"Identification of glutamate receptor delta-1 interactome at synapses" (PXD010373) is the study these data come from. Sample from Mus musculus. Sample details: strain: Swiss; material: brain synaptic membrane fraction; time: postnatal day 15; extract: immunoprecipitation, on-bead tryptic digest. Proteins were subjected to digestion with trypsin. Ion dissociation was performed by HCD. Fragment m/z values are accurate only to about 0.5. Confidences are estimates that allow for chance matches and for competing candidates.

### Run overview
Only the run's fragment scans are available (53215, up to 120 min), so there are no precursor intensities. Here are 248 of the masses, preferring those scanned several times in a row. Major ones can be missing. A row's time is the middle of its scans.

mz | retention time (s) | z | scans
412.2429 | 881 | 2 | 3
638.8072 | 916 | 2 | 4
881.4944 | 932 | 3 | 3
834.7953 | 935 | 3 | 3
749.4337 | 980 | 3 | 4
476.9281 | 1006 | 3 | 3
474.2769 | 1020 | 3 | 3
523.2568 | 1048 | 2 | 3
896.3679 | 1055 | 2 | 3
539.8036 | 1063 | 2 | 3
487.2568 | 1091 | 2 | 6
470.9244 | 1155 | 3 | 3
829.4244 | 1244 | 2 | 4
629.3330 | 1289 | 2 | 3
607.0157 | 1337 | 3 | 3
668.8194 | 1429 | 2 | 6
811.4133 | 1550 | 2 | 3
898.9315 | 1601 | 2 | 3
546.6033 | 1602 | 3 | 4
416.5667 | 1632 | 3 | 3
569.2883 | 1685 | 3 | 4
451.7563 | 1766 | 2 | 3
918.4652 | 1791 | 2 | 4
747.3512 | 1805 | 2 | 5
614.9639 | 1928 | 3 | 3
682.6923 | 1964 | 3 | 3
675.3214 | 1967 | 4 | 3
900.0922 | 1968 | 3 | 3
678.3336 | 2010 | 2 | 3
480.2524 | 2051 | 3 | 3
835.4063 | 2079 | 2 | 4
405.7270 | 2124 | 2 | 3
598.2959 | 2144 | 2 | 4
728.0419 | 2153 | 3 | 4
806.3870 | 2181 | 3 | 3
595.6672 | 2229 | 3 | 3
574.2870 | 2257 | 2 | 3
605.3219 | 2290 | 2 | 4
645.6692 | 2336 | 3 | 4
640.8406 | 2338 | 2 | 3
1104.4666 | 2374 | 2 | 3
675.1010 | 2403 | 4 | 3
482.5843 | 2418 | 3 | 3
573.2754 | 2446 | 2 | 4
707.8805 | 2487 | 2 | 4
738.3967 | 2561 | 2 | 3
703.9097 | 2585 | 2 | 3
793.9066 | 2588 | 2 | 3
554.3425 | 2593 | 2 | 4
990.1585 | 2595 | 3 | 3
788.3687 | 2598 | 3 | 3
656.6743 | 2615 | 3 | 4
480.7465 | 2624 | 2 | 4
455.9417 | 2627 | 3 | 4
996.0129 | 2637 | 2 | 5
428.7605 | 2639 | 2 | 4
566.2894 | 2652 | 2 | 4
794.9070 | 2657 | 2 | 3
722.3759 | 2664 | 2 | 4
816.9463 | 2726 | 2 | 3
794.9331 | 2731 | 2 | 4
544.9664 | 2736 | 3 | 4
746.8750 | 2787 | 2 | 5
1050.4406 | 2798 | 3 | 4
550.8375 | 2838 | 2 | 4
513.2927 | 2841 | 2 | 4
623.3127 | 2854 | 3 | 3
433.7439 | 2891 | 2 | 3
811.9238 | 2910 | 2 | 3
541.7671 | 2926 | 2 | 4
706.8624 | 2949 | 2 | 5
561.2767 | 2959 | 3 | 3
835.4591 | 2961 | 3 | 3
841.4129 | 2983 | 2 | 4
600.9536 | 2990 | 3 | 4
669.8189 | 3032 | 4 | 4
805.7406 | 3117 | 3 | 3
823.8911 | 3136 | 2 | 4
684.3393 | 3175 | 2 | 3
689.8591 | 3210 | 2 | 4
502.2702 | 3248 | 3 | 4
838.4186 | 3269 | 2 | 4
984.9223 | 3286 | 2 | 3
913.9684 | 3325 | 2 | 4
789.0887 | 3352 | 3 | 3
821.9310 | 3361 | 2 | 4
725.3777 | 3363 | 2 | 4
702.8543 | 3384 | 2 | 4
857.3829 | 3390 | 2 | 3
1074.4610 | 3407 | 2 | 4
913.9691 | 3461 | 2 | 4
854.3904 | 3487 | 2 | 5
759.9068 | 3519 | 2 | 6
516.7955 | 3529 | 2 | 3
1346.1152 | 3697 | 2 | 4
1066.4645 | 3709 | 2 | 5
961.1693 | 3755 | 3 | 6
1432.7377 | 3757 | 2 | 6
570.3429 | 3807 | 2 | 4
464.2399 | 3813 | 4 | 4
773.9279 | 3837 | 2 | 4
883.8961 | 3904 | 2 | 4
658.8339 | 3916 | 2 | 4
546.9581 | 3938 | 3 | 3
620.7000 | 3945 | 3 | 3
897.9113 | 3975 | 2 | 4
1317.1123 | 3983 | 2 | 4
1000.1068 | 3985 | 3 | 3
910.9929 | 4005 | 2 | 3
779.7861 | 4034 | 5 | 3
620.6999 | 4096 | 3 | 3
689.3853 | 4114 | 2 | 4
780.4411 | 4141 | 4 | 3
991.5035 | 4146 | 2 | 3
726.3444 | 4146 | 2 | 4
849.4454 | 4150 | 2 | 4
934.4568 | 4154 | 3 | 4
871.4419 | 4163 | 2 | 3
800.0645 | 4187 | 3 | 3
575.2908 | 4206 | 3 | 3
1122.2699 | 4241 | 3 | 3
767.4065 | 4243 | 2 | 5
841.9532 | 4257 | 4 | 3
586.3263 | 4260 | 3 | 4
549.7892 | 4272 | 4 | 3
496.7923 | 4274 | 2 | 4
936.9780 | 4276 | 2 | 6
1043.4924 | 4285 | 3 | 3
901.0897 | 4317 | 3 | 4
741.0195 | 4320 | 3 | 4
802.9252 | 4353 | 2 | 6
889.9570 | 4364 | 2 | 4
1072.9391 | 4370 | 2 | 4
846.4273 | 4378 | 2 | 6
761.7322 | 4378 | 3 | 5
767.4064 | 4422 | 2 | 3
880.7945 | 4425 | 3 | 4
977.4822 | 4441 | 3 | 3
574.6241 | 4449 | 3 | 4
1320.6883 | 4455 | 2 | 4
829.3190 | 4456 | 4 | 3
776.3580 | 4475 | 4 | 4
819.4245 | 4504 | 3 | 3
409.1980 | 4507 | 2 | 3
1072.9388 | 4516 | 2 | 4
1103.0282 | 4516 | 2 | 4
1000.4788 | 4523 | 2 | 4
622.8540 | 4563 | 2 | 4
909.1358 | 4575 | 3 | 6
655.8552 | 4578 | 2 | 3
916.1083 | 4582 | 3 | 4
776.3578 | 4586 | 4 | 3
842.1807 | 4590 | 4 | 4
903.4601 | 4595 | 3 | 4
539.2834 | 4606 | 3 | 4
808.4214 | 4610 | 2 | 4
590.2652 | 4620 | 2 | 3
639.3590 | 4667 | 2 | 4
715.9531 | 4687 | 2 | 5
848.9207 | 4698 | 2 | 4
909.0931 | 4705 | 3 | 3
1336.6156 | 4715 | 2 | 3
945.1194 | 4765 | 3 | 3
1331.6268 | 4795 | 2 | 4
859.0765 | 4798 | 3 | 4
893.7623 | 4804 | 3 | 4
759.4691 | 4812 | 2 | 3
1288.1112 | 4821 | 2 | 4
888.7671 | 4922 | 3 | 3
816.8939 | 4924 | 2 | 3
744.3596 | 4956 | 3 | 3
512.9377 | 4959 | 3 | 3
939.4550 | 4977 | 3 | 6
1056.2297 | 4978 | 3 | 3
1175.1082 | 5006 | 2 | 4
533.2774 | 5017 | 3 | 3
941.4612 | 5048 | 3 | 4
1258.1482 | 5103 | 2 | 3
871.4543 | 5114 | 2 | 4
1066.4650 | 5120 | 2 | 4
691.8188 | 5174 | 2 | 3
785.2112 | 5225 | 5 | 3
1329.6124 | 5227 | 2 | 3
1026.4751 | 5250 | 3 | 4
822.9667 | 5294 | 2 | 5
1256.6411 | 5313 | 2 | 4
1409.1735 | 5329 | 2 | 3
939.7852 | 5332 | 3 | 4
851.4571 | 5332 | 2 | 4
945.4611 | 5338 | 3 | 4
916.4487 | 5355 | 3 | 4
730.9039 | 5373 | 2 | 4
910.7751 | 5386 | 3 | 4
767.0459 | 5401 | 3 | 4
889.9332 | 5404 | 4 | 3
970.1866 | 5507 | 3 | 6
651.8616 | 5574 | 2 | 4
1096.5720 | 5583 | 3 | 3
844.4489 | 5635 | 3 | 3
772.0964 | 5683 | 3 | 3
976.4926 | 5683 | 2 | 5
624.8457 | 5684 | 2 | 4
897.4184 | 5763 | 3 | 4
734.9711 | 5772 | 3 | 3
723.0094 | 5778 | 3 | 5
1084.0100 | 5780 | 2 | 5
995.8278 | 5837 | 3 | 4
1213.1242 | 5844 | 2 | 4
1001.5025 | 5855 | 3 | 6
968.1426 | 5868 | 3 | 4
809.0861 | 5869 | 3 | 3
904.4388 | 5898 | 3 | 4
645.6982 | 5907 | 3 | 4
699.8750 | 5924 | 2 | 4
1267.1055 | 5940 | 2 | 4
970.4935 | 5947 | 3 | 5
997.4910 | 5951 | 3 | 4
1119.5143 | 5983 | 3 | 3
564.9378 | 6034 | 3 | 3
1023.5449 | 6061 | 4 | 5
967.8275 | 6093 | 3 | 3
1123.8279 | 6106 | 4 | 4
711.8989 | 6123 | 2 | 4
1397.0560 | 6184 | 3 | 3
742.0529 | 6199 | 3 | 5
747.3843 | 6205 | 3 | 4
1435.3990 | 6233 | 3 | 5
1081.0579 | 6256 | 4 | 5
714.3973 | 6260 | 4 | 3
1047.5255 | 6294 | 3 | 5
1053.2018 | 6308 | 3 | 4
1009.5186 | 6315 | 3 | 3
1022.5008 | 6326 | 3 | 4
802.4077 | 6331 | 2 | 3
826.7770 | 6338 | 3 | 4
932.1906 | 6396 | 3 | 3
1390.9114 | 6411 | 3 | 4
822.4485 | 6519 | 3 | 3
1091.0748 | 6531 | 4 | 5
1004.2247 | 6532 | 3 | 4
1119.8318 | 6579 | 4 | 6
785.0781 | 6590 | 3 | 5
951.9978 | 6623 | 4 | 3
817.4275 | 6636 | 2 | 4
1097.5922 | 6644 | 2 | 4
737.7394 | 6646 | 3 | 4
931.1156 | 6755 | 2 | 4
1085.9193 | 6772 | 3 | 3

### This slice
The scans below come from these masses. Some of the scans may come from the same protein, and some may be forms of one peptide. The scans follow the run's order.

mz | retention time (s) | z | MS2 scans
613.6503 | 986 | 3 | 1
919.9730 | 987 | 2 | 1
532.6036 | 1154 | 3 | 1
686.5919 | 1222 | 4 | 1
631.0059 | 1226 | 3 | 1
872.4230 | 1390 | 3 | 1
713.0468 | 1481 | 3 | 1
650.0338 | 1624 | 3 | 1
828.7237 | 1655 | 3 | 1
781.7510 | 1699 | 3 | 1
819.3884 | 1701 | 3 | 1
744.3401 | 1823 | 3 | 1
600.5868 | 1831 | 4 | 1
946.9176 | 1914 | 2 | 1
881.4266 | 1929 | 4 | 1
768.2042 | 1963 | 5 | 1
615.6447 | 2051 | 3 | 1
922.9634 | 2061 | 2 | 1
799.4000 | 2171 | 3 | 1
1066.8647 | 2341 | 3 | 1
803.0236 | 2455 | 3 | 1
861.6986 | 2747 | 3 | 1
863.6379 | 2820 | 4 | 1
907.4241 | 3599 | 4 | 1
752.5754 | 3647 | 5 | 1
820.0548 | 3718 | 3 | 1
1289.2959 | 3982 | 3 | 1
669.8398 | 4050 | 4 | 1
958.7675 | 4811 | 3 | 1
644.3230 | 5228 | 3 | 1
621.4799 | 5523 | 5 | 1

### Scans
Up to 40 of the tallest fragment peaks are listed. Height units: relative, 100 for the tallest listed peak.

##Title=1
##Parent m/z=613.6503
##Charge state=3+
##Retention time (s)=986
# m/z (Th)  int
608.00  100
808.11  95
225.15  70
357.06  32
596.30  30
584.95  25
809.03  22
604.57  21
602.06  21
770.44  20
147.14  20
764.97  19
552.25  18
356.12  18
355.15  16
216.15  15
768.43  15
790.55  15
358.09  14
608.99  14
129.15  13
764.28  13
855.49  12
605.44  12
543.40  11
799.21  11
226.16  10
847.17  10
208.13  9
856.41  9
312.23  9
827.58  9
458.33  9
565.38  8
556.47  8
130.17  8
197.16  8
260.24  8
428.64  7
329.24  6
Sequences that fit:
  SHSSQNSQQSPKPSVIK	99%
Source protein: Protein piccolo (Pclo, Q9QYX7)
Marked peaks:
m/z 608.00: p-H2O+++
m/z 808.11: y15++
m/z 225.15: b2
m/z 584.95: b11++ or y16+++
m/z 147.14: y1
m/z 768.43: y7
m/z 790.55: b15++
m/z 129.15: y1-H2O
m/z 855.49: y8
m/z 543.40: y5
m/z 847.17: b16++
m/z 312.23: b3
m/z 556.47: y10++
m/z 197.16: a2
m/z 260.24: y2

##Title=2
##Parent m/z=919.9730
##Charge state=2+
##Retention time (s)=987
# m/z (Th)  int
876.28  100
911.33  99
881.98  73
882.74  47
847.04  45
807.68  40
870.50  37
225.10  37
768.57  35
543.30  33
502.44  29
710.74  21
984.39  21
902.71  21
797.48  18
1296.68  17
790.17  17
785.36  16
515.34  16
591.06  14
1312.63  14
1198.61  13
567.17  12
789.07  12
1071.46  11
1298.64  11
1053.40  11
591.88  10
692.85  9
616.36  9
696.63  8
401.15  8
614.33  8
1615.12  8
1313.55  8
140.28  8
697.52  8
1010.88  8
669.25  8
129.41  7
Same neutral mass as scan 1, in a different charge state and at about the same time. The peaks in common include that scan's b2, b16++, y5, y7 and y15++.
Sequences that fit:
  SHSSQNSQQSPKPSVIK	99%
Source protein: Protein piccolo (Pclo, Q9QYX7)
Marked peaks:
m/z 876.28: y16++
m/z 911.33: p-H2O++
m/z 847.04: b16++
m/z 807.68: y15++
m/z 225.10: b2
m/z 768.57: y7
m/z 543.30: y5
m/z 984.39: b9
m/z 1296.68: b12
m/z 591.06: y11-H2O++
m/z 1312.63: y12
m/z 1198.61: y11
m/z 1071.46: b10
m/z 1053.40: b10-H2O
m/z 1313.55: y12 M+1

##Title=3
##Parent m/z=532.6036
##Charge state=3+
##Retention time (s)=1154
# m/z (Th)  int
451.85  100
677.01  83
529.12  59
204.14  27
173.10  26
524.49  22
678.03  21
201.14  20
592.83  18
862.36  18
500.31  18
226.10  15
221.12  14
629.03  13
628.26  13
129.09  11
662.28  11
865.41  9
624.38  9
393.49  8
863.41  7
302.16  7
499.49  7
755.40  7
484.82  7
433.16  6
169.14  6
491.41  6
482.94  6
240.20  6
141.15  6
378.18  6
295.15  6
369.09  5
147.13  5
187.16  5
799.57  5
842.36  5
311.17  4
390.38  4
Sequences that fit:
  GSVPAAAAESPSMHRK	99%
Source protein: Protein piccolo (Pclo, Q9QYX7)
Marked peaks:
m/z 451.85: y13+++
m/z 677.01: y13++
m/z 592.83: y11++
m/z 226.10: b3-H2O
m/z 221.12: y3++
m/z 628.26: y12++
m/z 129.09: y1-H2O
m/z 755.40: y6
m/z 484.82: y14+++
m/z 147.13: y1
m/z 842.36: y7

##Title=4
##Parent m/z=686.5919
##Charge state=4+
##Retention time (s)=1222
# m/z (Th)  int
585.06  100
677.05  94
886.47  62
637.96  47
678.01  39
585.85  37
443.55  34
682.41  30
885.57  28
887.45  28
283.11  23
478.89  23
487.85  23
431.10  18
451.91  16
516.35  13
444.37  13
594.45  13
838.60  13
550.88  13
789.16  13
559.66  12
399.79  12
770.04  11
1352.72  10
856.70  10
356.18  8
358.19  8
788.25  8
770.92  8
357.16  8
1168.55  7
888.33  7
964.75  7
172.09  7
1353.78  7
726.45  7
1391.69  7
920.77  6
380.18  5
Sequences that fit:
  GAHAHSGPTSAGSSSVPSPGQPGSPSVSKK	90%
Source protein: Protein piccolo (Pclo, Q9QYX7)
Marked peaks:
m/z 585.06: y12++
m/z 677.05: y14++ or y22+++
m/z 886.47: y9
m/z 637.96: b15-H2O++
m/z 682.41: p-H2O++++
m/z 885.57: y19++
m/z 887.45: y9 M+1
m/z 487.85: b11++
m/z 516.35: b12++
m/z 594.45: b14-H2O++
m/z 550.88: b13-H2O++
m/z 559.66: b13++
m/z 399.79: b9-H2O++
m/z 770.04: y16++
m/z 1352.72: y14
m/z 856.70: b20-H2O++ or y18++
m/z 358.19: b8++
m/z 1168.55: y12
m/z 964.75: y21++
m/z 1353.78: y14 M+1
m/z 726.45: y15++
m/z 1391.69: b16

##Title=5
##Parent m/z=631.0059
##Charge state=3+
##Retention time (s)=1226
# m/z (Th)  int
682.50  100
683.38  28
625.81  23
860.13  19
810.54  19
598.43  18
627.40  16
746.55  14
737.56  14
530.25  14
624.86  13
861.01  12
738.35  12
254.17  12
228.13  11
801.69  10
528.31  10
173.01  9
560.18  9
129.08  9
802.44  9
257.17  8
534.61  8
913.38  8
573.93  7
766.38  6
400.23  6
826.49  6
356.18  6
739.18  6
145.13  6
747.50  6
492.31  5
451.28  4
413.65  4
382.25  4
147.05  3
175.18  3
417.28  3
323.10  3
Sequences that fit:
  ATVQQPGPAKSPAQPAGTGK	99%
Source protein: Protein piccolo (Pclo, Q9QYX7)
Marked peaks:
m/z 682.50: y15++
m/z 860.13: y18++
m/z 810.54: y17++
m/z 746.55: y16++
m/z 737.56: y16-H2O++
m/z 530.25: y6
m/z 254.17: b3-H2O
m/z 528.31: b5
m/z 173.01: b2
m/z 129.08: y1-H2O
m/z 913.38: y10
m/z 400.23: b4
m/z 826.49: y9
m/z 145.13: a2
m/z 413.65: y9++
m/z 382.25: b4-H2O
m/z 147.05: y1

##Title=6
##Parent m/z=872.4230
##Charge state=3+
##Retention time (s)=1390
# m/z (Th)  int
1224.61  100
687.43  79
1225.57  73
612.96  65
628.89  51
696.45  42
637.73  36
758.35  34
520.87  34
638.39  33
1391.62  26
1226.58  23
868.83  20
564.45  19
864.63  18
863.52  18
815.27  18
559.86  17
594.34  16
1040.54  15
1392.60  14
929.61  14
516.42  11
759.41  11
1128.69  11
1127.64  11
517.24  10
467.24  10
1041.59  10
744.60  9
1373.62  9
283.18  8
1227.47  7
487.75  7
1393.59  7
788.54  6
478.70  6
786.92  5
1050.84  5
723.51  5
Against scan 4, the neutral mass is about 128.09 Da lighter. Recurring here: that scan's b11++, b12++, b13++ and b16. Moved by the same mass, divided by the ion's charge: scan 4's y9 to 758.35 (y8 here), y12 to 1040.54 (y11 here), y12++ to 520.87 (y11++ here), y14 to 1224.61 (y13 here).
Sequences that fit:
  GAHAHSGPTSAGSSSVPSPGQPGSPSVSK	90%
Source protein: Protein piccolo (Pclo, Q9QYX7)
Marked peaks:
m/z 1224.61: y13
m/z 687.43: b16-H2O++
m/z 1225.57: y13 M+1
m/z 612.96: y13++
m/z 696.45: b16++
m/z 637.73: b15-H2O++
m/z 758.35: y8
m/z 520.87: y11++
m/z 1391.62: b16
m/z 564.45: y12++
m/z 559.86: b13++
m/z 594.34: b14-H2O++
m/z 1040.54: y11
m/z 1392.60: b16 M+1
m/z 929.61: b21++
m/z 516.42: b12++
m/z 759.41: y8 M+1
m/z 1127.64: y12
m/z 1041.59: y11 M+1
m/z 744.60: b17++
m/z 1373.62: b16-H2O
m/z 487.75: b11++
m/z 788.54: b18++
m/z 478.70: b11-H2O++

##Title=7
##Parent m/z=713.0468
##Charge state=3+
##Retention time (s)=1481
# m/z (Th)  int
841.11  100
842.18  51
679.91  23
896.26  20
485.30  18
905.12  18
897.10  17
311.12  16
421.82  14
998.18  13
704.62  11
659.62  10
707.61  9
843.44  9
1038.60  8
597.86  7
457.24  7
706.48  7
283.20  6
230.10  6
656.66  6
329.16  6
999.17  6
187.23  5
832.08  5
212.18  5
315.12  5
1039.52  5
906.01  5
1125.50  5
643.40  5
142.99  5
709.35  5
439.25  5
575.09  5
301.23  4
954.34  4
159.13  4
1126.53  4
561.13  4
Sequences that fit:
  AASVQPATASKSPVPSQQASPK	90%
Source protein: Protein piccolo (Pclo, Q9QYX7)
Marked peaks:
m/z 841.11: y17++
m/z 905.12: y18++
m/z 311.12: b4-H2O
m/z 421.82: y8++
m/z 998.18: y20++
m/z 1038.60: y10
m/z 457.24: b5
m/z 706.48: y14++
m/z 230.10: b3
m/z 329.16: b4
m/z 832.08: y17-H2O++
m/z 212.18: b3-H2O
m/z 1039.52: y10 M+1
m/z 1125.50: y11
m/z 142.99: b2
m/z 709.35: b8-NH3
m/z 439.25: b5-H2O
m/z 301.23: a4
m/z 1126.53: y11 M+1

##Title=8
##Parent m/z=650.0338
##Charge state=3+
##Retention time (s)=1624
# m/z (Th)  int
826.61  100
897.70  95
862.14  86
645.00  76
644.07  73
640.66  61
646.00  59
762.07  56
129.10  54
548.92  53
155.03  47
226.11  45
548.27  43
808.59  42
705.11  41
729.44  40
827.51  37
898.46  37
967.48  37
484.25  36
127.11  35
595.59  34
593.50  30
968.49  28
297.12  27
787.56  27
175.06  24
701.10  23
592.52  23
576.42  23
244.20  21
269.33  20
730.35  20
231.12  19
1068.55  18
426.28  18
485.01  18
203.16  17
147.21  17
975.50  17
Sequences that fit:
  GPAAENLEAKPVQAPTVKK	99%
Source protein: Protein piccolo (Pclo, Q9QYX7)
Marked peaks:
m/z 826.61: y15++
m/z 897.70: y17++
m/z 862.14: y16++
m/z 644.07: p-H2O+++
m/z 762.07: y14++
m/z 129.10: y1-H2O
m/z 155.03: b2
m/z 226.11: b3
m/z 548.27: y10++
m/z 705.11: y13++
m/z 967.48: y9
m/z 484.25: y9++
m/z 127.11: a2
m/z 968.49: y9 M+1
m/z 297.12: b4
m/z 426.28: b5
m/z 147.21: y1

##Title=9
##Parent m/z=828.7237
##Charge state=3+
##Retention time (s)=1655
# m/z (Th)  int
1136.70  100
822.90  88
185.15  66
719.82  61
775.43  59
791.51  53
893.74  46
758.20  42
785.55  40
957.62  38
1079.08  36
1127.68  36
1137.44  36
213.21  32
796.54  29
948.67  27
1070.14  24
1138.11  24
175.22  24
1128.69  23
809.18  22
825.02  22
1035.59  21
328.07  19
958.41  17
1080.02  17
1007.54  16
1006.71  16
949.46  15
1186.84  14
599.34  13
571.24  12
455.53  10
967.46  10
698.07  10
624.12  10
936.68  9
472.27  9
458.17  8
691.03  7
Sequences that fit:
  IVDSGVQTDDEETADRTYASRR	90%
Source protein: Protein piccolo (Pclo, Q9QYX7)
Marked peaks:
m/z 1136.70: y20++
m/z 822.90: p-H2O+++
m/z 185.15: a2
m/z 719.82: y19+++
m/z 791.51: y21+++
m/z 893.74: y15++
m/z 758.20: y20+++
m/z 785.55: y13++
m/z 957.62: y16++
m/z 1079.08: y19++
m/z 213.21: b2
m/z 948.67: y16-H2O++
m/z 1070.14: y19-H2O++
m/z 175.22: y1
m/z 1035.59: y18++
m/z 328.07: b3
m/z 571.24: b6 or b11-H2O++
m/z 455.53: y7++
m/z 472.27: b5
m/z 458.17: b9++
m/z 691.03: y18+++

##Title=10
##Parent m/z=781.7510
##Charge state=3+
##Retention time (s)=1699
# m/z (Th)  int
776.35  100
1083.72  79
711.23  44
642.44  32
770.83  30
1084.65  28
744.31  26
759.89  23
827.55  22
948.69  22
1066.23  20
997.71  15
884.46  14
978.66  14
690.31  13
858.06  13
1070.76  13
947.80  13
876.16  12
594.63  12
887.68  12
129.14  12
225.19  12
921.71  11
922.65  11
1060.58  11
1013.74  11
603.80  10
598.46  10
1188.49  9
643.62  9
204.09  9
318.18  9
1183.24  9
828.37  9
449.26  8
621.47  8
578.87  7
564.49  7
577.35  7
Sequences that fit:
  LVHSRPLSQHQEQILQMNGK	99%
Source protein: Protein piccolo (Pclo, Q9QYX7)
Marked peaks:
m/z 711.23: y18+++
m/z 642.44: b11++
m/z 770.83: y13++ or b13++
m/z 744.31: y19+++
m/z 827.55: y14++ or b14++
m/z 1066.23: y18++
m/z 997.71: y17++
m/z 884.46: b15++
m/z 690.31: y6 or b6
m/z 1070.76: b18++
m/z 876.16: y15++
m/z 594.63: y10++
m/z 129.14: y1-H2O
m/z 225.19: y4++
m/z 1060.58: y9
m/z 1013.74: b17++
m/z 1188.49: y10
m/z 204.09: y2
m/z 318.18: y3
m/z 449.26: y4
m/z 577.35: y5

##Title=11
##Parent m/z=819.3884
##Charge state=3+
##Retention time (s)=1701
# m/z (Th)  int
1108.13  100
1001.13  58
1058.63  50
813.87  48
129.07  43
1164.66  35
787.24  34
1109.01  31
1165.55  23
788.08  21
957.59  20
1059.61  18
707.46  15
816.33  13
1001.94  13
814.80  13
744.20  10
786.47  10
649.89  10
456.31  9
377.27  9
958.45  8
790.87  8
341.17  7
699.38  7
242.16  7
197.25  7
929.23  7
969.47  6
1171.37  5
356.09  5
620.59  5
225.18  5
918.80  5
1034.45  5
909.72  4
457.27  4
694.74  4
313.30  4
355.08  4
Sequences that fit:
  KIVDSGVQTDDEETADRTYASR	90%
Source protein: Protein piccolo (Pclo, Q9QYX7)
Marked peaks:
m/z 1108.13: y20++
m/z 1001.13: y18++
m/z 1058.63: y19++
m/z 1164.66: y21++
m/z 957.59: y17++
m/z 707.46: y12++
m/z 649.89: y11++
m/z 456.31: b4
m/z 377.27: y6++
m/z 341.17: b3
m/z 699.38: b7
m/z 242.16: b2
m/z 929.23: y16++
m/z 225.18: b2-NH3
m/z 313.30: a3

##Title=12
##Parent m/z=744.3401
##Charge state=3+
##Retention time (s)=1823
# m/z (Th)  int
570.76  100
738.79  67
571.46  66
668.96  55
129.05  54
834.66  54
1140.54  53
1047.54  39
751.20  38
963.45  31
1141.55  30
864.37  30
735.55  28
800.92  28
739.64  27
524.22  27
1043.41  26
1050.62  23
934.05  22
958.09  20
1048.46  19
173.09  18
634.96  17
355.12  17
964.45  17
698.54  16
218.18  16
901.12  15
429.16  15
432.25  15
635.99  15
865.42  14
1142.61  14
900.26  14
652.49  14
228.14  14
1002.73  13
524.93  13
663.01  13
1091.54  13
Sequences that fit:
  MGQN[Deamidated]GQDPVKQPGMGAADTEAK	60%
  MGQNGQDPVKQ[Deamidated]PGMGAADTEAK	10%
  anything else	30%
The fragments leave the site open.
Source protein: Protein piccolo (Pclo, Q9QYX7), if the peptide is right
Marked peaks under the best match:
m/z 129.05: y1-H2O
m/z 834.66: b17++
m/z 1047.54: y11
m/z 735.55: b14++
m/z 524.22: y11++
m/z 1043.41: b21++
m/z 1050.62: y21++
m/z 934.05: b19-H2O++
m/z 958.09: y19++
m/z 1048.46: y11 M+1
m/z 218.18: y2
m/z 432.25: b4
m/z 900.26: y18++ or a9
m/z 652.49: y13++

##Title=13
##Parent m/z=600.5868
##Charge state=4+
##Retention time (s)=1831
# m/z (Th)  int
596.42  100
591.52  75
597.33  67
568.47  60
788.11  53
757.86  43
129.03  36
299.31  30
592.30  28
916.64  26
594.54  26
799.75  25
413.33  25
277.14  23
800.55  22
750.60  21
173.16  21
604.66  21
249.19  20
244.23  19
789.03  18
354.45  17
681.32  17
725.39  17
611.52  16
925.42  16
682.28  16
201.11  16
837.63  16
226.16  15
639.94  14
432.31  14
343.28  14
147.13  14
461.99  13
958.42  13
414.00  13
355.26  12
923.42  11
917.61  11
Sequences that fit:
  KPSAALPEQAKAPVADVEPKQPK	99%
Source protein: Protein piccolo (Pclo, Q9QYX7)
Marked peaks:
m/z 596.42: p-H2O++++
m/z 568.47: b6
m/z 788.11: b16++
m/z 757.86: y22+++
m/z 129.03: y1-H2O
m/z 299.31: y5++
m/z 916.64: y17++
m/z 413.33: y7++
m/z 604.66: y11++
m/z 244.23: y2
m/z 611.52: y17+++
m/z 837.63: b17++
m/z 226.16: b2
m/z 639.94: y12++
m/z 147.13: y1
m/z 461.99: b9++

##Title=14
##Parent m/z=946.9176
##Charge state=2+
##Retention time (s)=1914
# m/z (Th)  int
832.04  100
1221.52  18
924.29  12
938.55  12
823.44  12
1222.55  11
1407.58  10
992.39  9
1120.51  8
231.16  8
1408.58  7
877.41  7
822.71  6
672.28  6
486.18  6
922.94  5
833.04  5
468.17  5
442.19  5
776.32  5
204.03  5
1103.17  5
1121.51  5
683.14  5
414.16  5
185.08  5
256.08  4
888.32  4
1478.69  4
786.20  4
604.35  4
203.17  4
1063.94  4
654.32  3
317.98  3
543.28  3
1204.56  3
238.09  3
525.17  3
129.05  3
Sequences that fit:
  TEPSAWTQDTGDTNANGK	99%
Source protein: Protein LYRIC (Mtdh, Q80WJ7)
Marked peaks:
m/z 832.04: y16++
m/z 1221.52: y12
m/z 1222.55: y12 M+1
m/z 1407.58: y13
m/z 992.39: y10
m/z 1120.51: y11
m/z 231.16: b2
m/z 1408.58: y13 M+1
m/z 877.41: y9
m/z 672.28: b6
m/z 468.17: b5-H2O
m/z 776.32: y8
m/z 204.03: y2
m/z 1121.51: y11 M+1
m/z 1478.69: y14
m/z 604.35: y6
m/z 203.17: a2
m/z 654.32: b6-H2O
m/z 1204.56: y12-NH3
m/z 129.05: y1-H2O

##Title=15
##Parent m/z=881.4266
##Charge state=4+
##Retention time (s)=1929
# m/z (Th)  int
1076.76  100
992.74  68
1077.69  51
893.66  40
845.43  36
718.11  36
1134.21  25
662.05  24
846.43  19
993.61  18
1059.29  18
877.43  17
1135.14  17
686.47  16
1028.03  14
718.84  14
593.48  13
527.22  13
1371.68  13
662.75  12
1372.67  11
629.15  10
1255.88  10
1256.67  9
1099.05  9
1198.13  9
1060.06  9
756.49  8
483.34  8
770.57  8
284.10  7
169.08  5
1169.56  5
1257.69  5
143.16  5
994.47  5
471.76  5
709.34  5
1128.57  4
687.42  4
Sequences that fit:
  ASAPRPPPAPADGADPAPVEESEARPDGEGSPSKGR	90%
Source protein: Breakpoint cluster region protein (Bcr, Q6PAJ1)
Marked peaks:
m/z 1076.76: y21++
m/z 992.74: y19++
m/z 893.66: y27+++
m/z 845.43: b9
m/z 718.11: y21+++
m/z 1134.21: y22++
m/z 662.05: y19+++
m/z 846.43: b9 M+1
m/z 686.47: b15++
m/z 1028.03: y20++
m/z 593.48: b13++
m/z 527.22: y5-NH3
m/z 1371.68: b15
m/z 1372.67: b15 M+1
m/z 629.15: b14++
m/z 1255.88: y25++
m/z 1198.13: y24++
m/z 756.49: b8-H2O or y22+++
m/z 483.34: b5
m/z 770.57: b17++
m/z 1169.56: y23++
m/z 471.76: b10++
m/z 1128.57: b12

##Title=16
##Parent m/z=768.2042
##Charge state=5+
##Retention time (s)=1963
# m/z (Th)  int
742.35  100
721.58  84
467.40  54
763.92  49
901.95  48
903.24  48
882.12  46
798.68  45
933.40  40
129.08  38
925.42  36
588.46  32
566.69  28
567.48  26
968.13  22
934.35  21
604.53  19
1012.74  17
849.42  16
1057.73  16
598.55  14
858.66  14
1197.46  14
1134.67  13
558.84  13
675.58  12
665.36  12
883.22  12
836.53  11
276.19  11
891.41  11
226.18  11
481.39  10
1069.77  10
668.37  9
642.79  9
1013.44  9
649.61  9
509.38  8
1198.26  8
Sequences that fit:
  KPPAAEAPPLEEKKPIPDDQKLPPDAKPSASEGEEK as its M+3 isotope	90%
Source protein: Protein piccolo (Pclo, Q9QYX7)
Marked peaks:
m/z 721.58: y14++
m/z 467.40: y9++
m/z 763.92: p-H2O^5
m/z 901.95: b25+++
m/z 798.68: b22+++
m/z 933.40: y9
m/z 129.08: y1-H2O
m/z 925.42: b26+++
m/z 968.13: b27+++
m/z 934.35: y9 M+1
m/z 1012.74: b19++
m/z 849.42: b16++
m/z 1197.46: b22++
m/z 665.36: b7
m/z 836.53: y8
m/z 276.19: y2
m/z 226.18: b2
m/z 1069.77: y20++
m/z 642.79: y18+++

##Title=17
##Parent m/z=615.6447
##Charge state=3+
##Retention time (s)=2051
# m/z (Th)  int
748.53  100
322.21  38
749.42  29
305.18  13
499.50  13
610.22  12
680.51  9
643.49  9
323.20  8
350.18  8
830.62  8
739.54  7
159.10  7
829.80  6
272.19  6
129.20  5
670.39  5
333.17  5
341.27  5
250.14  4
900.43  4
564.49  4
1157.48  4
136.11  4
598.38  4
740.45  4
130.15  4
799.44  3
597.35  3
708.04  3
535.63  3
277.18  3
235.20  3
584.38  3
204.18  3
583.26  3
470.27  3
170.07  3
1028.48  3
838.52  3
Sequences that fit:
  WYPLKEQTESIEHGK	99%
Source protein: Protein piccolo (Pclo, Q9QYX7)
Marked peaks:
m/z 748.53: y13++
m/z 322.21: a2
m/z 499.50: y13+++
m/z 643.49: y11++
m/z 350.18: b2
m/z 739.54: y13-H2O++
m/z 129.20: y1-H2O
m/z 341.27: y3
m/z 900.43: y8
m/z 1157.48: y10
m/z 136.11: imm Y
m/z 204.18: y2
m/z 583.26: y5
m/z 470.27: y4
m/z 1028.48: y9

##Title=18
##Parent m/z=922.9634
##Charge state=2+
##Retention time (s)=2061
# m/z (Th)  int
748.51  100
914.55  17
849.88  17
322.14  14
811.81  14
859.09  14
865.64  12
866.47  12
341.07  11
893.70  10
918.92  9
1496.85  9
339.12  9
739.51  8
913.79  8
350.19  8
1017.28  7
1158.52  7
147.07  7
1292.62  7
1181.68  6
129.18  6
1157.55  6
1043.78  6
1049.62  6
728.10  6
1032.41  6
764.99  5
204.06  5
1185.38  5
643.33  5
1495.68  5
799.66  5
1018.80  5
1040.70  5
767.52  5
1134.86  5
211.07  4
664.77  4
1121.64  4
The same neutral mass as scan 17, at another charge and at about the same time. Recurring here: that scan's b2, y2, y3, y11++ and y13++.
Sequences that fit:
  WYPLKEQTESIEHGK	99%
Source protein: Protein piccolo (Pclo, Q9QYX7)
Marked peaks:
m/z 748.51: y13++
m/z 849.88: b14++
m/z 322.14: a2
m/z 341.07: y3
m/z 739.51: y13-H2O++
m/z 350.19: b2
m/z 1158.52: b9-NH3
m/z 147.07: y1
m/z 129.18: y1-H2O
m/z 204.06: y2
m/z 643.33: y11++
m/z 1495.68: y13

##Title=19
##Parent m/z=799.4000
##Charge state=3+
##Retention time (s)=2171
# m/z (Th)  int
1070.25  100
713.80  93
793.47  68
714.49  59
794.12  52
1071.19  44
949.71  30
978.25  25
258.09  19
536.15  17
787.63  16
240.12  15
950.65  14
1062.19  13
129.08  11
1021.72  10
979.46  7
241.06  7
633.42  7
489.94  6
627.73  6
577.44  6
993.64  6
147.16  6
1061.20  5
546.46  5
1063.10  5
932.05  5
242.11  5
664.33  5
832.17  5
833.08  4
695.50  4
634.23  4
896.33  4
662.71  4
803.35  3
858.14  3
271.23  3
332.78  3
Sequences that fit:
  EQPGSPHSVSGEILGQEKPTYR	99%
Source protein: Protein piccolo (Pclo, Q9QYX7)
Marked peaks:
m/z 1070.25: y20++
m/z 713.80: y20+++
m/z 949.71: y17++
m/z 978.25: y8
m/z 258.09: b2
m/z 536.15: y4
m/z 240.12: b2-H2O
m/z 1021.72: y19++
m/z 633.42: y17+++
m/z 489.94: y8++
m/z 546.46: y9++
m/z 664.33: y5
m/z 803.35: b8-NH3
m/z 332.78: y5++

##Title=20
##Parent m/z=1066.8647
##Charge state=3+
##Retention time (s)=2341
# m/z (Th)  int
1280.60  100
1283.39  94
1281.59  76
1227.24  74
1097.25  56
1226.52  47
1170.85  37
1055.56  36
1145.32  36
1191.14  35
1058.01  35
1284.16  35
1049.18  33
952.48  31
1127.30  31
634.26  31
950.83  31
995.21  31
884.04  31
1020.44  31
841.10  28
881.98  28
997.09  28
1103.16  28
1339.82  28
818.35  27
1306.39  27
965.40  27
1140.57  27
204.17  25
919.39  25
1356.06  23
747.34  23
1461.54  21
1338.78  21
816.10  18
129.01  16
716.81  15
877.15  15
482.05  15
Sequences that fit:
  YKDNIIATSPVDSNHQQATLLSHTSSSQR	90%
Source protein: Astrotactin-1 (Astn1, Q61137)
Marked peaks:
m/z 1283.39: y24++
m/z 1097.25: y20++
m/z 1226.52: y23++
m/z 1191.14: y22++
m/z 634.26: b5
m/z 841.10: y15++
m/z 1339.82: y25++
m/z 818.35: b7
m/z 1140.57: y21++
m/z 204.17: b3++
m/z 919.39: b8
m/z 747.34: b6

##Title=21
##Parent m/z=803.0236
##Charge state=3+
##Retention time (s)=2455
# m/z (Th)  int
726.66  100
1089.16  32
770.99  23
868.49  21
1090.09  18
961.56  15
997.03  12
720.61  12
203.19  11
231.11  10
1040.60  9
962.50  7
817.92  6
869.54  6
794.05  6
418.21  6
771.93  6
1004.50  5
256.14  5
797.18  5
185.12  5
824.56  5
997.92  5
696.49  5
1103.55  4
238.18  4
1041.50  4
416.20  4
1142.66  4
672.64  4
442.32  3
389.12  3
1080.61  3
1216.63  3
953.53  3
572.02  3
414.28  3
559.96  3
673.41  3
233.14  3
Sequences that fit:
  TEPSAWTQDTGDTNANGKDWGR	90%
Source protein: Protein LYRIC (Mtdh, Q80WJ7)
Marked peaks:
m/z 726.66: y20+++
m/z 1089.16: y20++
m/z 868.49: y16++
m/z 961.56: y17++
m/z 997.03: y18++
m/z 203.19: a2
m/z 231.11: b2
m/z 1040.60: y19++
m/z 817.92: y15++
m/z 418.21: y3
m/z 797.18: p-H2O+++
m/z 1216.63: y11-NH3
m/z 559.96: y10++

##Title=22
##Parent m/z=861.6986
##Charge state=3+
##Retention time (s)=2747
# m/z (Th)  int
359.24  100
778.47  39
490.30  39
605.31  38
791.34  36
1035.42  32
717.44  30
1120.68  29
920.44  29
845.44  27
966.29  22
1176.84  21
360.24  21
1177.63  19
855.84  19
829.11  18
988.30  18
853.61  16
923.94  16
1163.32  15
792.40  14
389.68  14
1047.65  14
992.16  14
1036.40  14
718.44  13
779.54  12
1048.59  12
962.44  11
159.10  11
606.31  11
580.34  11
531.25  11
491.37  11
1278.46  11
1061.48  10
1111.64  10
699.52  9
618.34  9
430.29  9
Sequences that fit:
  KSVDTSVQTDDEDQDEWDMPSR	99%
Source protein: Protein piccolo (Pclo, Q9QYX7)
Marked peaks:
m/z 359.24: y3
m/z 490.30: y4
m/z 605.31: y5
m/z 791.34: y6
m/z 1035.42: y8
m/z 717.44: b7
m/z 920.44: y7
m/z 845.44: b8
m/z 360.24: y3 M+1
m/z 855.84: p-H2O+++
m/z 792.40: y6 M+1
m/z 1047.65: b18++
m/z 1036.40: y8 M+1
m/z 718.44: b7 M+1
m/z 159.10: imm W
m/z 606.31: y5 M+1
m/z 531.25: b5 or b10++
m/z 491.37: y4 M+1
m/z 1278.46: y10
m/z 1061.48: b10
m/z 618.34: b6
m/z 430.29: b4

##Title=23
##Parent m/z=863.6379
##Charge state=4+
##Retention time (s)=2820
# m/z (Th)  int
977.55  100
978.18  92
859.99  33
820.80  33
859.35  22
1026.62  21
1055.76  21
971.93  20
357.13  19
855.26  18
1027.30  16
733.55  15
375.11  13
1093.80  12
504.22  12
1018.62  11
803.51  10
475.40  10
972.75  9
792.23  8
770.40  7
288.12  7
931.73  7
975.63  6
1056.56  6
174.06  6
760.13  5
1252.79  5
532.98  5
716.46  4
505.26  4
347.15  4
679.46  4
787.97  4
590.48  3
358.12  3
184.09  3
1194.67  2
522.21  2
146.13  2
Sequences that fit:
  [Acetyl]-MNSFPNRPSSQQSSQQSSHDDDSSRFLSPR	99%
Source protein: GRAM domain containing 1B (Gramd1b, D3YWR0)
Marked peaks:
m/z 977.55: y26+++
m/z 859.99: b15++
m/z 859.35: p-H2O++++
m/z 1026.62: y27+++
m/z 1055.76: y28+++
m/z 357.13: b3-H2O
m/z 855.26: y23+++
m/z 733.55: b6
m/z 375.11: b3
m/z 1093.80: y29+++
m/z 504.22: b4-H2O
m/z 1018.62: y18++
m/z 803.51: y14++
m/z 475.40: y8++
m/z 288.12: b2
m/z 174.06: b1
m/z 760.13: y13++
m/z 532.98: y9++
m/z 347.15: a3
m/z 679.46: y18+++
m/z 590.48: y10++
m/z 1194.67: b21++
m/z 522.21: b4
m/z 146.13: a1

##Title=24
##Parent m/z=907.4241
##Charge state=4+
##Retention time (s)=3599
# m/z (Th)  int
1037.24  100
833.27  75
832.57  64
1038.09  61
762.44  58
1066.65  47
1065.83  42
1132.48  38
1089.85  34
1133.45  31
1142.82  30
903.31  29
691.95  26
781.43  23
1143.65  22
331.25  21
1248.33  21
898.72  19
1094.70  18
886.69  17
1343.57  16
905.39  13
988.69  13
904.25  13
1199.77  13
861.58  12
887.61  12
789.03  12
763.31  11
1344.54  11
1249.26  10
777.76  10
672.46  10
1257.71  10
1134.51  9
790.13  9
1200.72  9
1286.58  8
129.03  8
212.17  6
Sequences that fit:
  GSSEASPSRDASPGGPGGPGFASTDISMYTLSRDPSK	90%
Source protein: Voltage-dependent calcium channel gamma-8 subunit (Cacng8, Q8VHW2)
Marked peaks:
m/z 1037.24: y19++
m/z 832.57: y25+++
m/z 762.44: y22+++
m/z 1066.65: y9
m/z 1065.83: y20++
m/z 1132.48: b12
m/z 1089.85: y33+++
m/z 1133.45: b12 M+1
m/z 1142.82: y22++
m/z 691.95: y19+++
m/z 781.43: y23+++
m/z 331.25: y3
m/z 1248.33: y25++
m/z 886.69: y16++
m/z 1343.57: b15
m/z 988.69: y18++
m/z 1199.77: y24++
m/z 861.58: y26+++
m/z 1344.54: b15 M+1
m/z 777.76: b18++
m/z 672.46: b15++ or y6-NH3
m/z 1286.58: b14
m/z 129.03: y1-H2O

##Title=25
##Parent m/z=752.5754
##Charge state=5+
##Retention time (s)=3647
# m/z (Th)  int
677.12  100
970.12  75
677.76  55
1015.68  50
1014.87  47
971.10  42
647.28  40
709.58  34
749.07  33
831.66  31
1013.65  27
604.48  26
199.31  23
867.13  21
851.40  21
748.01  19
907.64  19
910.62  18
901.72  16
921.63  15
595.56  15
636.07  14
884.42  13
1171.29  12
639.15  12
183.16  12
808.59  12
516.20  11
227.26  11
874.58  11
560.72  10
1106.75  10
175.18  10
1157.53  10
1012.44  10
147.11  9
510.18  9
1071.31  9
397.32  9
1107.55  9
Sequences that fit:
  ERPKTPPSNLSPIEDASPTEELRQAAEMEELHR as its M+1 isotope	90%
Source protein: Protein piccolo (Pclo, Q9QYX7)
Marked peaks:
m/z 970.12: y16++
m/z 647.28: y16+++
m/z 709.58: b13++ or b6
m/z 749.07: p-H2O^5
m/z 831.66: b15++
m/z 1013.65: y17++
m/z 604.48: b11++
m/z 867.13: b16++
m/z 851.40: y22+++
m/z 910.62: b17++
m/z 901.72: b17-H2O++
m/z 921.63: y15++
m/z 1171.29: y20++
m/z 560.72: b10++
m/z 1106.75: y19++
m/z 175.18: y1

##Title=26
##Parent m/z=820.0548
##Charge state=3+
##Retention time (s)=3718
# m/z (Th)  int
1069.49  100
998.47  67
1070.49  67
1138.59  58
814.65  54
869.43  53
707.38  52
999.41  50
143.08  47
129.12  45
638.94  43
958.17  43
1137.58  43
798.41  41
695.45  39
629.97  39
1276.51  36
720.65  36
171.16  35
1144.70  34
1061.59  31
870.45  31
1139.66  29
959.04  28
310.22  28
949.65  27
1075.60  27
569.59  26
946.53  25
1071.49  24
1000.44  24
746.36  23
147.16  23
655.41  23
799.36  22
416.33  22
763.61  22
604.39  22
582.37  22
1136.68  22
Sequences that fit:
  GIGGMKPSMSDTNLAEAGHFFYK	99%
Source protein: Protein piccolo (Pclo, Q9QYX7)
Marked peaks:
m/z 1069.49: y9
m/z 998.47: y8
m/z 1070.49: y9 M+1
m/z 869.43: y7
m/z 999.41: y8 M+1
m/z 143.08: a2
m/z 129.12: y1-H2O
m/z 638.94: b13++
m/z 958.17: y17++
m/z 798.41: y6
m/z 695.45: b14++
m/z 629.97: b13-H2O++
m/z 1276.51: b13
m/z 171.16: b2
m/z 1144.70: y21++
m/z 1061.59: b11
m/z 870.45: y7 M+1
m/z 310.22: y2
m/z 946.53: b10
m/z 147.16: y1
m/z 799.36: y6 M+1
m/z 416.33: b5
m/z 763.61: y21+++
m/z 604.39: y4

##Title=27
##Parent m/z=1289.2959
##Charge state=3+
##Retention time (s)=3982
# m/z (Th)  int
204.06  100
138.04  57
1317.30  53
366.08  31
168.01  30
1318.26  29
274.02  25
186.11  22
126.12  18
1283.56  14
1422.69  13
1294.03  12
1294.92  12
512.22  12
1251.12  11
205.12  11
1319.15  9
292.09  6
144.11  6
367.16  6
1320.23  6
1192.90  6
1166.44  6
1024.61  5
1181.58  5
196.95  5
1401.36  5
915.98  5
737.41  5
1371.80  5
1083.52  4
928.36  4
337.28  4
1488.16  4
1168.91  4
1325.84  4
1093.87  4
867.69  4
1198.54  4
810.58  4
Sequences that fit: unidentified

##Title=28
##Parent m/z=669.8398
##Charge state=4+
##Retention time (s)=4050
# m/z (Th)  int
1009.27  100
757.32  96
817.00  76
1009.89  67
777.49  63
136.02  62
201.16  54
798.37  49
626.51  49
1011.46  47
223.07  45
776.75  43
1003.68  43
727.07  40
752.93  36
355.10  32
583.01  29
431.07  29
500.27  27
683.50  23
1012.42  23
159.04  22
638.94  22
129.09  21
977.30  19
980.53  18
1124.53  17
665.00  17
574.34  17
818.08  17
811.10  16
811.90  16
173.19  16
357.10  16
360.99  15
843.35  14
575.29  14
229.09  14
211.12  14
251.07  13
Sequences that fit:
  DLSGIHTTDAITSLSALHQSQPMPR	90%
Source protein: Protein piccolo (Pclo, Q9QYX7)
Marked peaks:
m/z 757.32: b15++
m/z 817.00: y23+++
m/z 201.16: a2
m/z 626.51: y11++
m/z 1011.46: b10
m/z 776.75: y14++
m/z 355.10: b4-H2O
m/z 583.01: y10++
m/z 500.27: y4
m/z 1012.42: b10 M+1
m/z 977.30: y18++
m/z 980.53: y8
m/z 1124.53: b11
m/z 843.35: y7
m/z 229.09: b2
m/z 211.12: b2-H2O

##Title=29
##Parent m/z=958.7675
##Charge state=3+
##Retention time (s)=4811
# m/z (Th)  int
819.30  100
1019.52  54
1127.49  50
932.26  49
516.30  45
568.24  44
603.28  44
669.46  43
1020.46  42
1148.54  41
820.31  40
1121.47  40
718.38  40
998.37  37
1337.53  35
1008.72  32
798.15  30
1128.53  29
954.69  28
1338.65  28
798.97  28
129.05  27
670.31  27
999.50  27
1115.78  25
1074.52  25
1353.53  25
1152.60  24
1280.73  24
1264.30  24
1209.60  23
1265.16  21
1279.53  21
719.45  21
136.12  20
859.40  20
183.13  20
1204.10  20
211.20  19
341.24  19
Sequences that fit:
  KTTLYFDEEPELEMESLTDSPEDR	90%
Source protein: Protein piccolo (Pclo, Q9QYX7)
Marked peaks:
m/z 819.30: y7
m/z 1019.52: y9
m/z 1127.49: b9
m/z 932.26: y8
m/z 516.30: y4
m/z 603.28: y5
m/z 1020.46: y9 M+1
m/z 1148.54: y10
m/z 820.31: y7 M+1
m/z 718.38: y6
m/z 998.37: b8
m/z 798.15: b13++
m/z 1128.53: b9 M+1
m/z 999.50: b8 M+1
m/z 1353.53: b11
m/z 1279.53: y11
m/z 719.45: y6 M+1
m/z 136.12: imm Y

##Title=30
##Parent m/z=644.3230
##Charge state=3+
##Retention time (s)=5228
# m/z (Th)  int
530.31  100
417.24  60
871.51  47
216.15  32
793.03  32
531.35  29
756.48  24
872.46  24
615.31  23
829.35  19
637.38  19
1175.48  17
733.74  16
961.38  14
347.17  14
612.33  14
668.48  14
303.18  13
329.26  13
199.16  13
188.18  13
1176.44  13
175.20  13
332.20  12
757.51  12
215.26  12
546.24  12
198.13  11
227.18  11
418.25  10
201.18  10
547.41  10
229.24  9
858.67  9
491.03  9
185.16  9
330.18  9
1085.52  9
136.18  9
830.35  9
Sequences that fit:
  NTMPSVSEDVDLLLNQR	99%
Source protein: Myocyte-specific enhancer factor 2C (Mef2c, Q8CFN5)
Marked peaks:
m/z 530.31: y4
m/z 417.24: y3
m/z 871.51: y7
m/z 216.15: b2
m/z 793.03: y14++
m/z 531.35: y4 M+1
m/z 756.48: y6
m/z 872.46: y7 M+1
m/z 829.35: b8-NH3
m/z 1175.48: b11
m/z 961.38: b9
m/z 347.17: b3
m/z 612.33: b6-H2O
m/z 303.18: y2
m/z 199.16: b2-NH3
m/z 188.18: a2
m/z 1176.44: b11 M+1
m/z 175.20: y1
m/z 757.51: y6 M+1
m/z 198.13: b2-H2O
m/z 418.25: y3 M+1
m/z 858.67: y15++
m/z 1085.52: y9
m/z 830.35: b8-NH3 M+1

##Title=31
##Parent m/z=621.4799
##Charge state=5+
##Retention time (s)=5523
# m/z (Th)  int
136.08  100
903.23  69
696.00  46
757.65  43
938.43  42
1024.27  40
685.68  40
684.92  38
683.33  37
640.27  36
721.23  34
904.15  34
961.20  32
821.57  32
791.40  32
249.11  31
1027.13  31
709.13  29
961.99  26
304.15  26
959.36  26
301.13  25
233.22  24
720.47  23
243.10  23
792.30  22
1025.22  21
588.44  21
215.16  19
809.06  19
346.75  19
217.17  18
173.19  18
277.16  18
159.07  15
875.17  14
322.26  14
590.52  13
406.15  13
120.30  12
Sequences that fit:
  GYDRDIAFIMDDFQHAMSDSEAYHLR	90%
Source protein: Protein piccolo (Pclo, Q9QYX7)
Marked peaks:
m/z 136.08: imm Y
m/z 938.43: b8
m/z 961.20: y16++
m/z 791.40: b7
m/z 1027.13: y17++
m/z 709.13: y12++
m/z 304.15: b5++
m/z 720.47: b6
m/z 588.44: y4
m/z 120.30: imm F

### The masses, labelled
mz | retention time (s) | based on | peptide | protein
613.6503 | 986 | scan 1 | SHSSQNSQQSPKPSVIK | Pclo
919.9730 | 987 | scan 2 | SHSSQNSQQSPKPSVIK | Pclo
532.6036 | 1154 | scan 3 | GSVPAAAAESPSMHRK | Pclo
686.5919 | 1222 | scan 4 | GAHAHSGPTSAGSSSVPSPGQPGSPSVSKK | Pclo
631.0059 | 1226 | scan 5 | ATVQQPGPAKSPAQPAGTGK | Pclo
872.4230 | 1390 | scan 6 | GAHAHSGPTSAGSSSVPSPGQPGSPSVSK | Pclo
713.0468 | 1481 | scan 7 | AASVQPATASKSPVPSQQASPK | Pclo
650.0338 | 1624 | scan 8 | GPAAENLEAKPVQAPTVKK | Pclo
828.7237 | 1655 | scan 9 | IVDSGVQTDDEETADRTYASRR | Pclo
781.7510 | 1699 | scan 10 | LVHSRPLSQHQEQILQMNGK | Pclo
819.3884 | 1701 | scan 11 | KIVDSGVQTDDEETADRTYASR | Pclo
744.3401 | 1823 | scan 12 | MGQN[Deamidated]GQDPVKQPGMGAADTEAK (uncertain) | Pclo, if the peptide is right
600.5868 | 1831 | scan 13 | KPSAALPEQAKAPVADVEPKQPK | Pclo
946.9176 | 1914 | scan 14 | TEPSAWTQDTGDTNANGK | Mtdh
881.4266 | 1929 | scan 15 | ASAPRPPPAPADGADPAPVEESEARPDGEGSPSKGR | Bcr
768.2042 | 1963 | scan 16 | KPPAAEAPPLEEKKPIPDDQKLPPDAKPSASEGEEK as its M+3 isotope | Pclo
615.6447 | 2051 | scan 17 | WYPLKEQTESIEHGK | Pclo
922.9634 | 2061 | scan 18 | WYPLKEQTESIEHGK | Pclo
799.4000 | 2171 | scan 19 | EQPGSPHSVSGEILGQEKPTYR | Pclo
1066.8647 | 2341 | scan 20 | YKDNIIATSPVDSNHQQATLLSHTSSSQR | Astn1
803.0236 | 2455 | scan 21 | TEPSAWTQDTGDTNANGKDWGR | Mtdh
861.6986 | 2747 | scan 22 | KSVDTSVQTDDEDQDEWDMPSR | Pclo
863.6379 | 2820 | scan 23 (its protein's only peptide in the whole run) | [Acetyl]-MNSFPNRPSSQQSSQQSSHDDDSSRFLSPR | Gramd1b (rests on one peptide)
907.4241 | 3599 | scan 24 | GSSEASPSRDASPGGPGGPGFASTDISMYTLSRDPSK | Cacng8
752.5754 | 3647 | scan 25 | ERPKTPPSNLSPIEDASPTEELRQAAEMEELHR as its M+1 isotope | Pclo
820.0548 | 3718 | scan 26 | GIGGMKPSMSDTNLAEAGHFFYK | Pclo
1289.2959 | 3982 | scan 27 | unknown | -
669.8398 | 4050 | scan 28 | DLSGIHTTDAITSLSALHQSQPMPR | Pclo
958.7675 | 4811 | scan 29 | KTTLYFDEEPELEMESLTDSPEDR | Pclo
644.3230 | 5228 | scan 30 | NTMPSVSEDVDLLLNQR | Mef2c
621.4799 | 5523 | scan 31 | GYDRDIAFIMDDFQHAMSDSEAYHLR | Pclo

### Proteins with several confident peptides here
- Scans 1, 2, 3, 4, 5, 6, 7, 8, 9, 10, 11, 13, 16, 17, 18, 19, 22, 25, 26, 28, 29 and 31: 20 peptides of Protein piccolo (Pclo, Q9QYX7). These scans cover residues 66-81, 279-298, 606-627, 679-701, 940-958, 1163-1198, 1623-1646, 1756-1788, 2284-2305, 2915-2937, 3046-3070, 3368-3390, 3395-3416, 4341-4366, 4395-4414, 4575-4604 and 4750-4781 of its 5068 residues. Scan 12 may belong here too.
- Scans 14 and 21: 2 peptides of Protein LYRIC (Mtdh, Q80WJ7). These scans cover residues 314-335 of its 579 residues.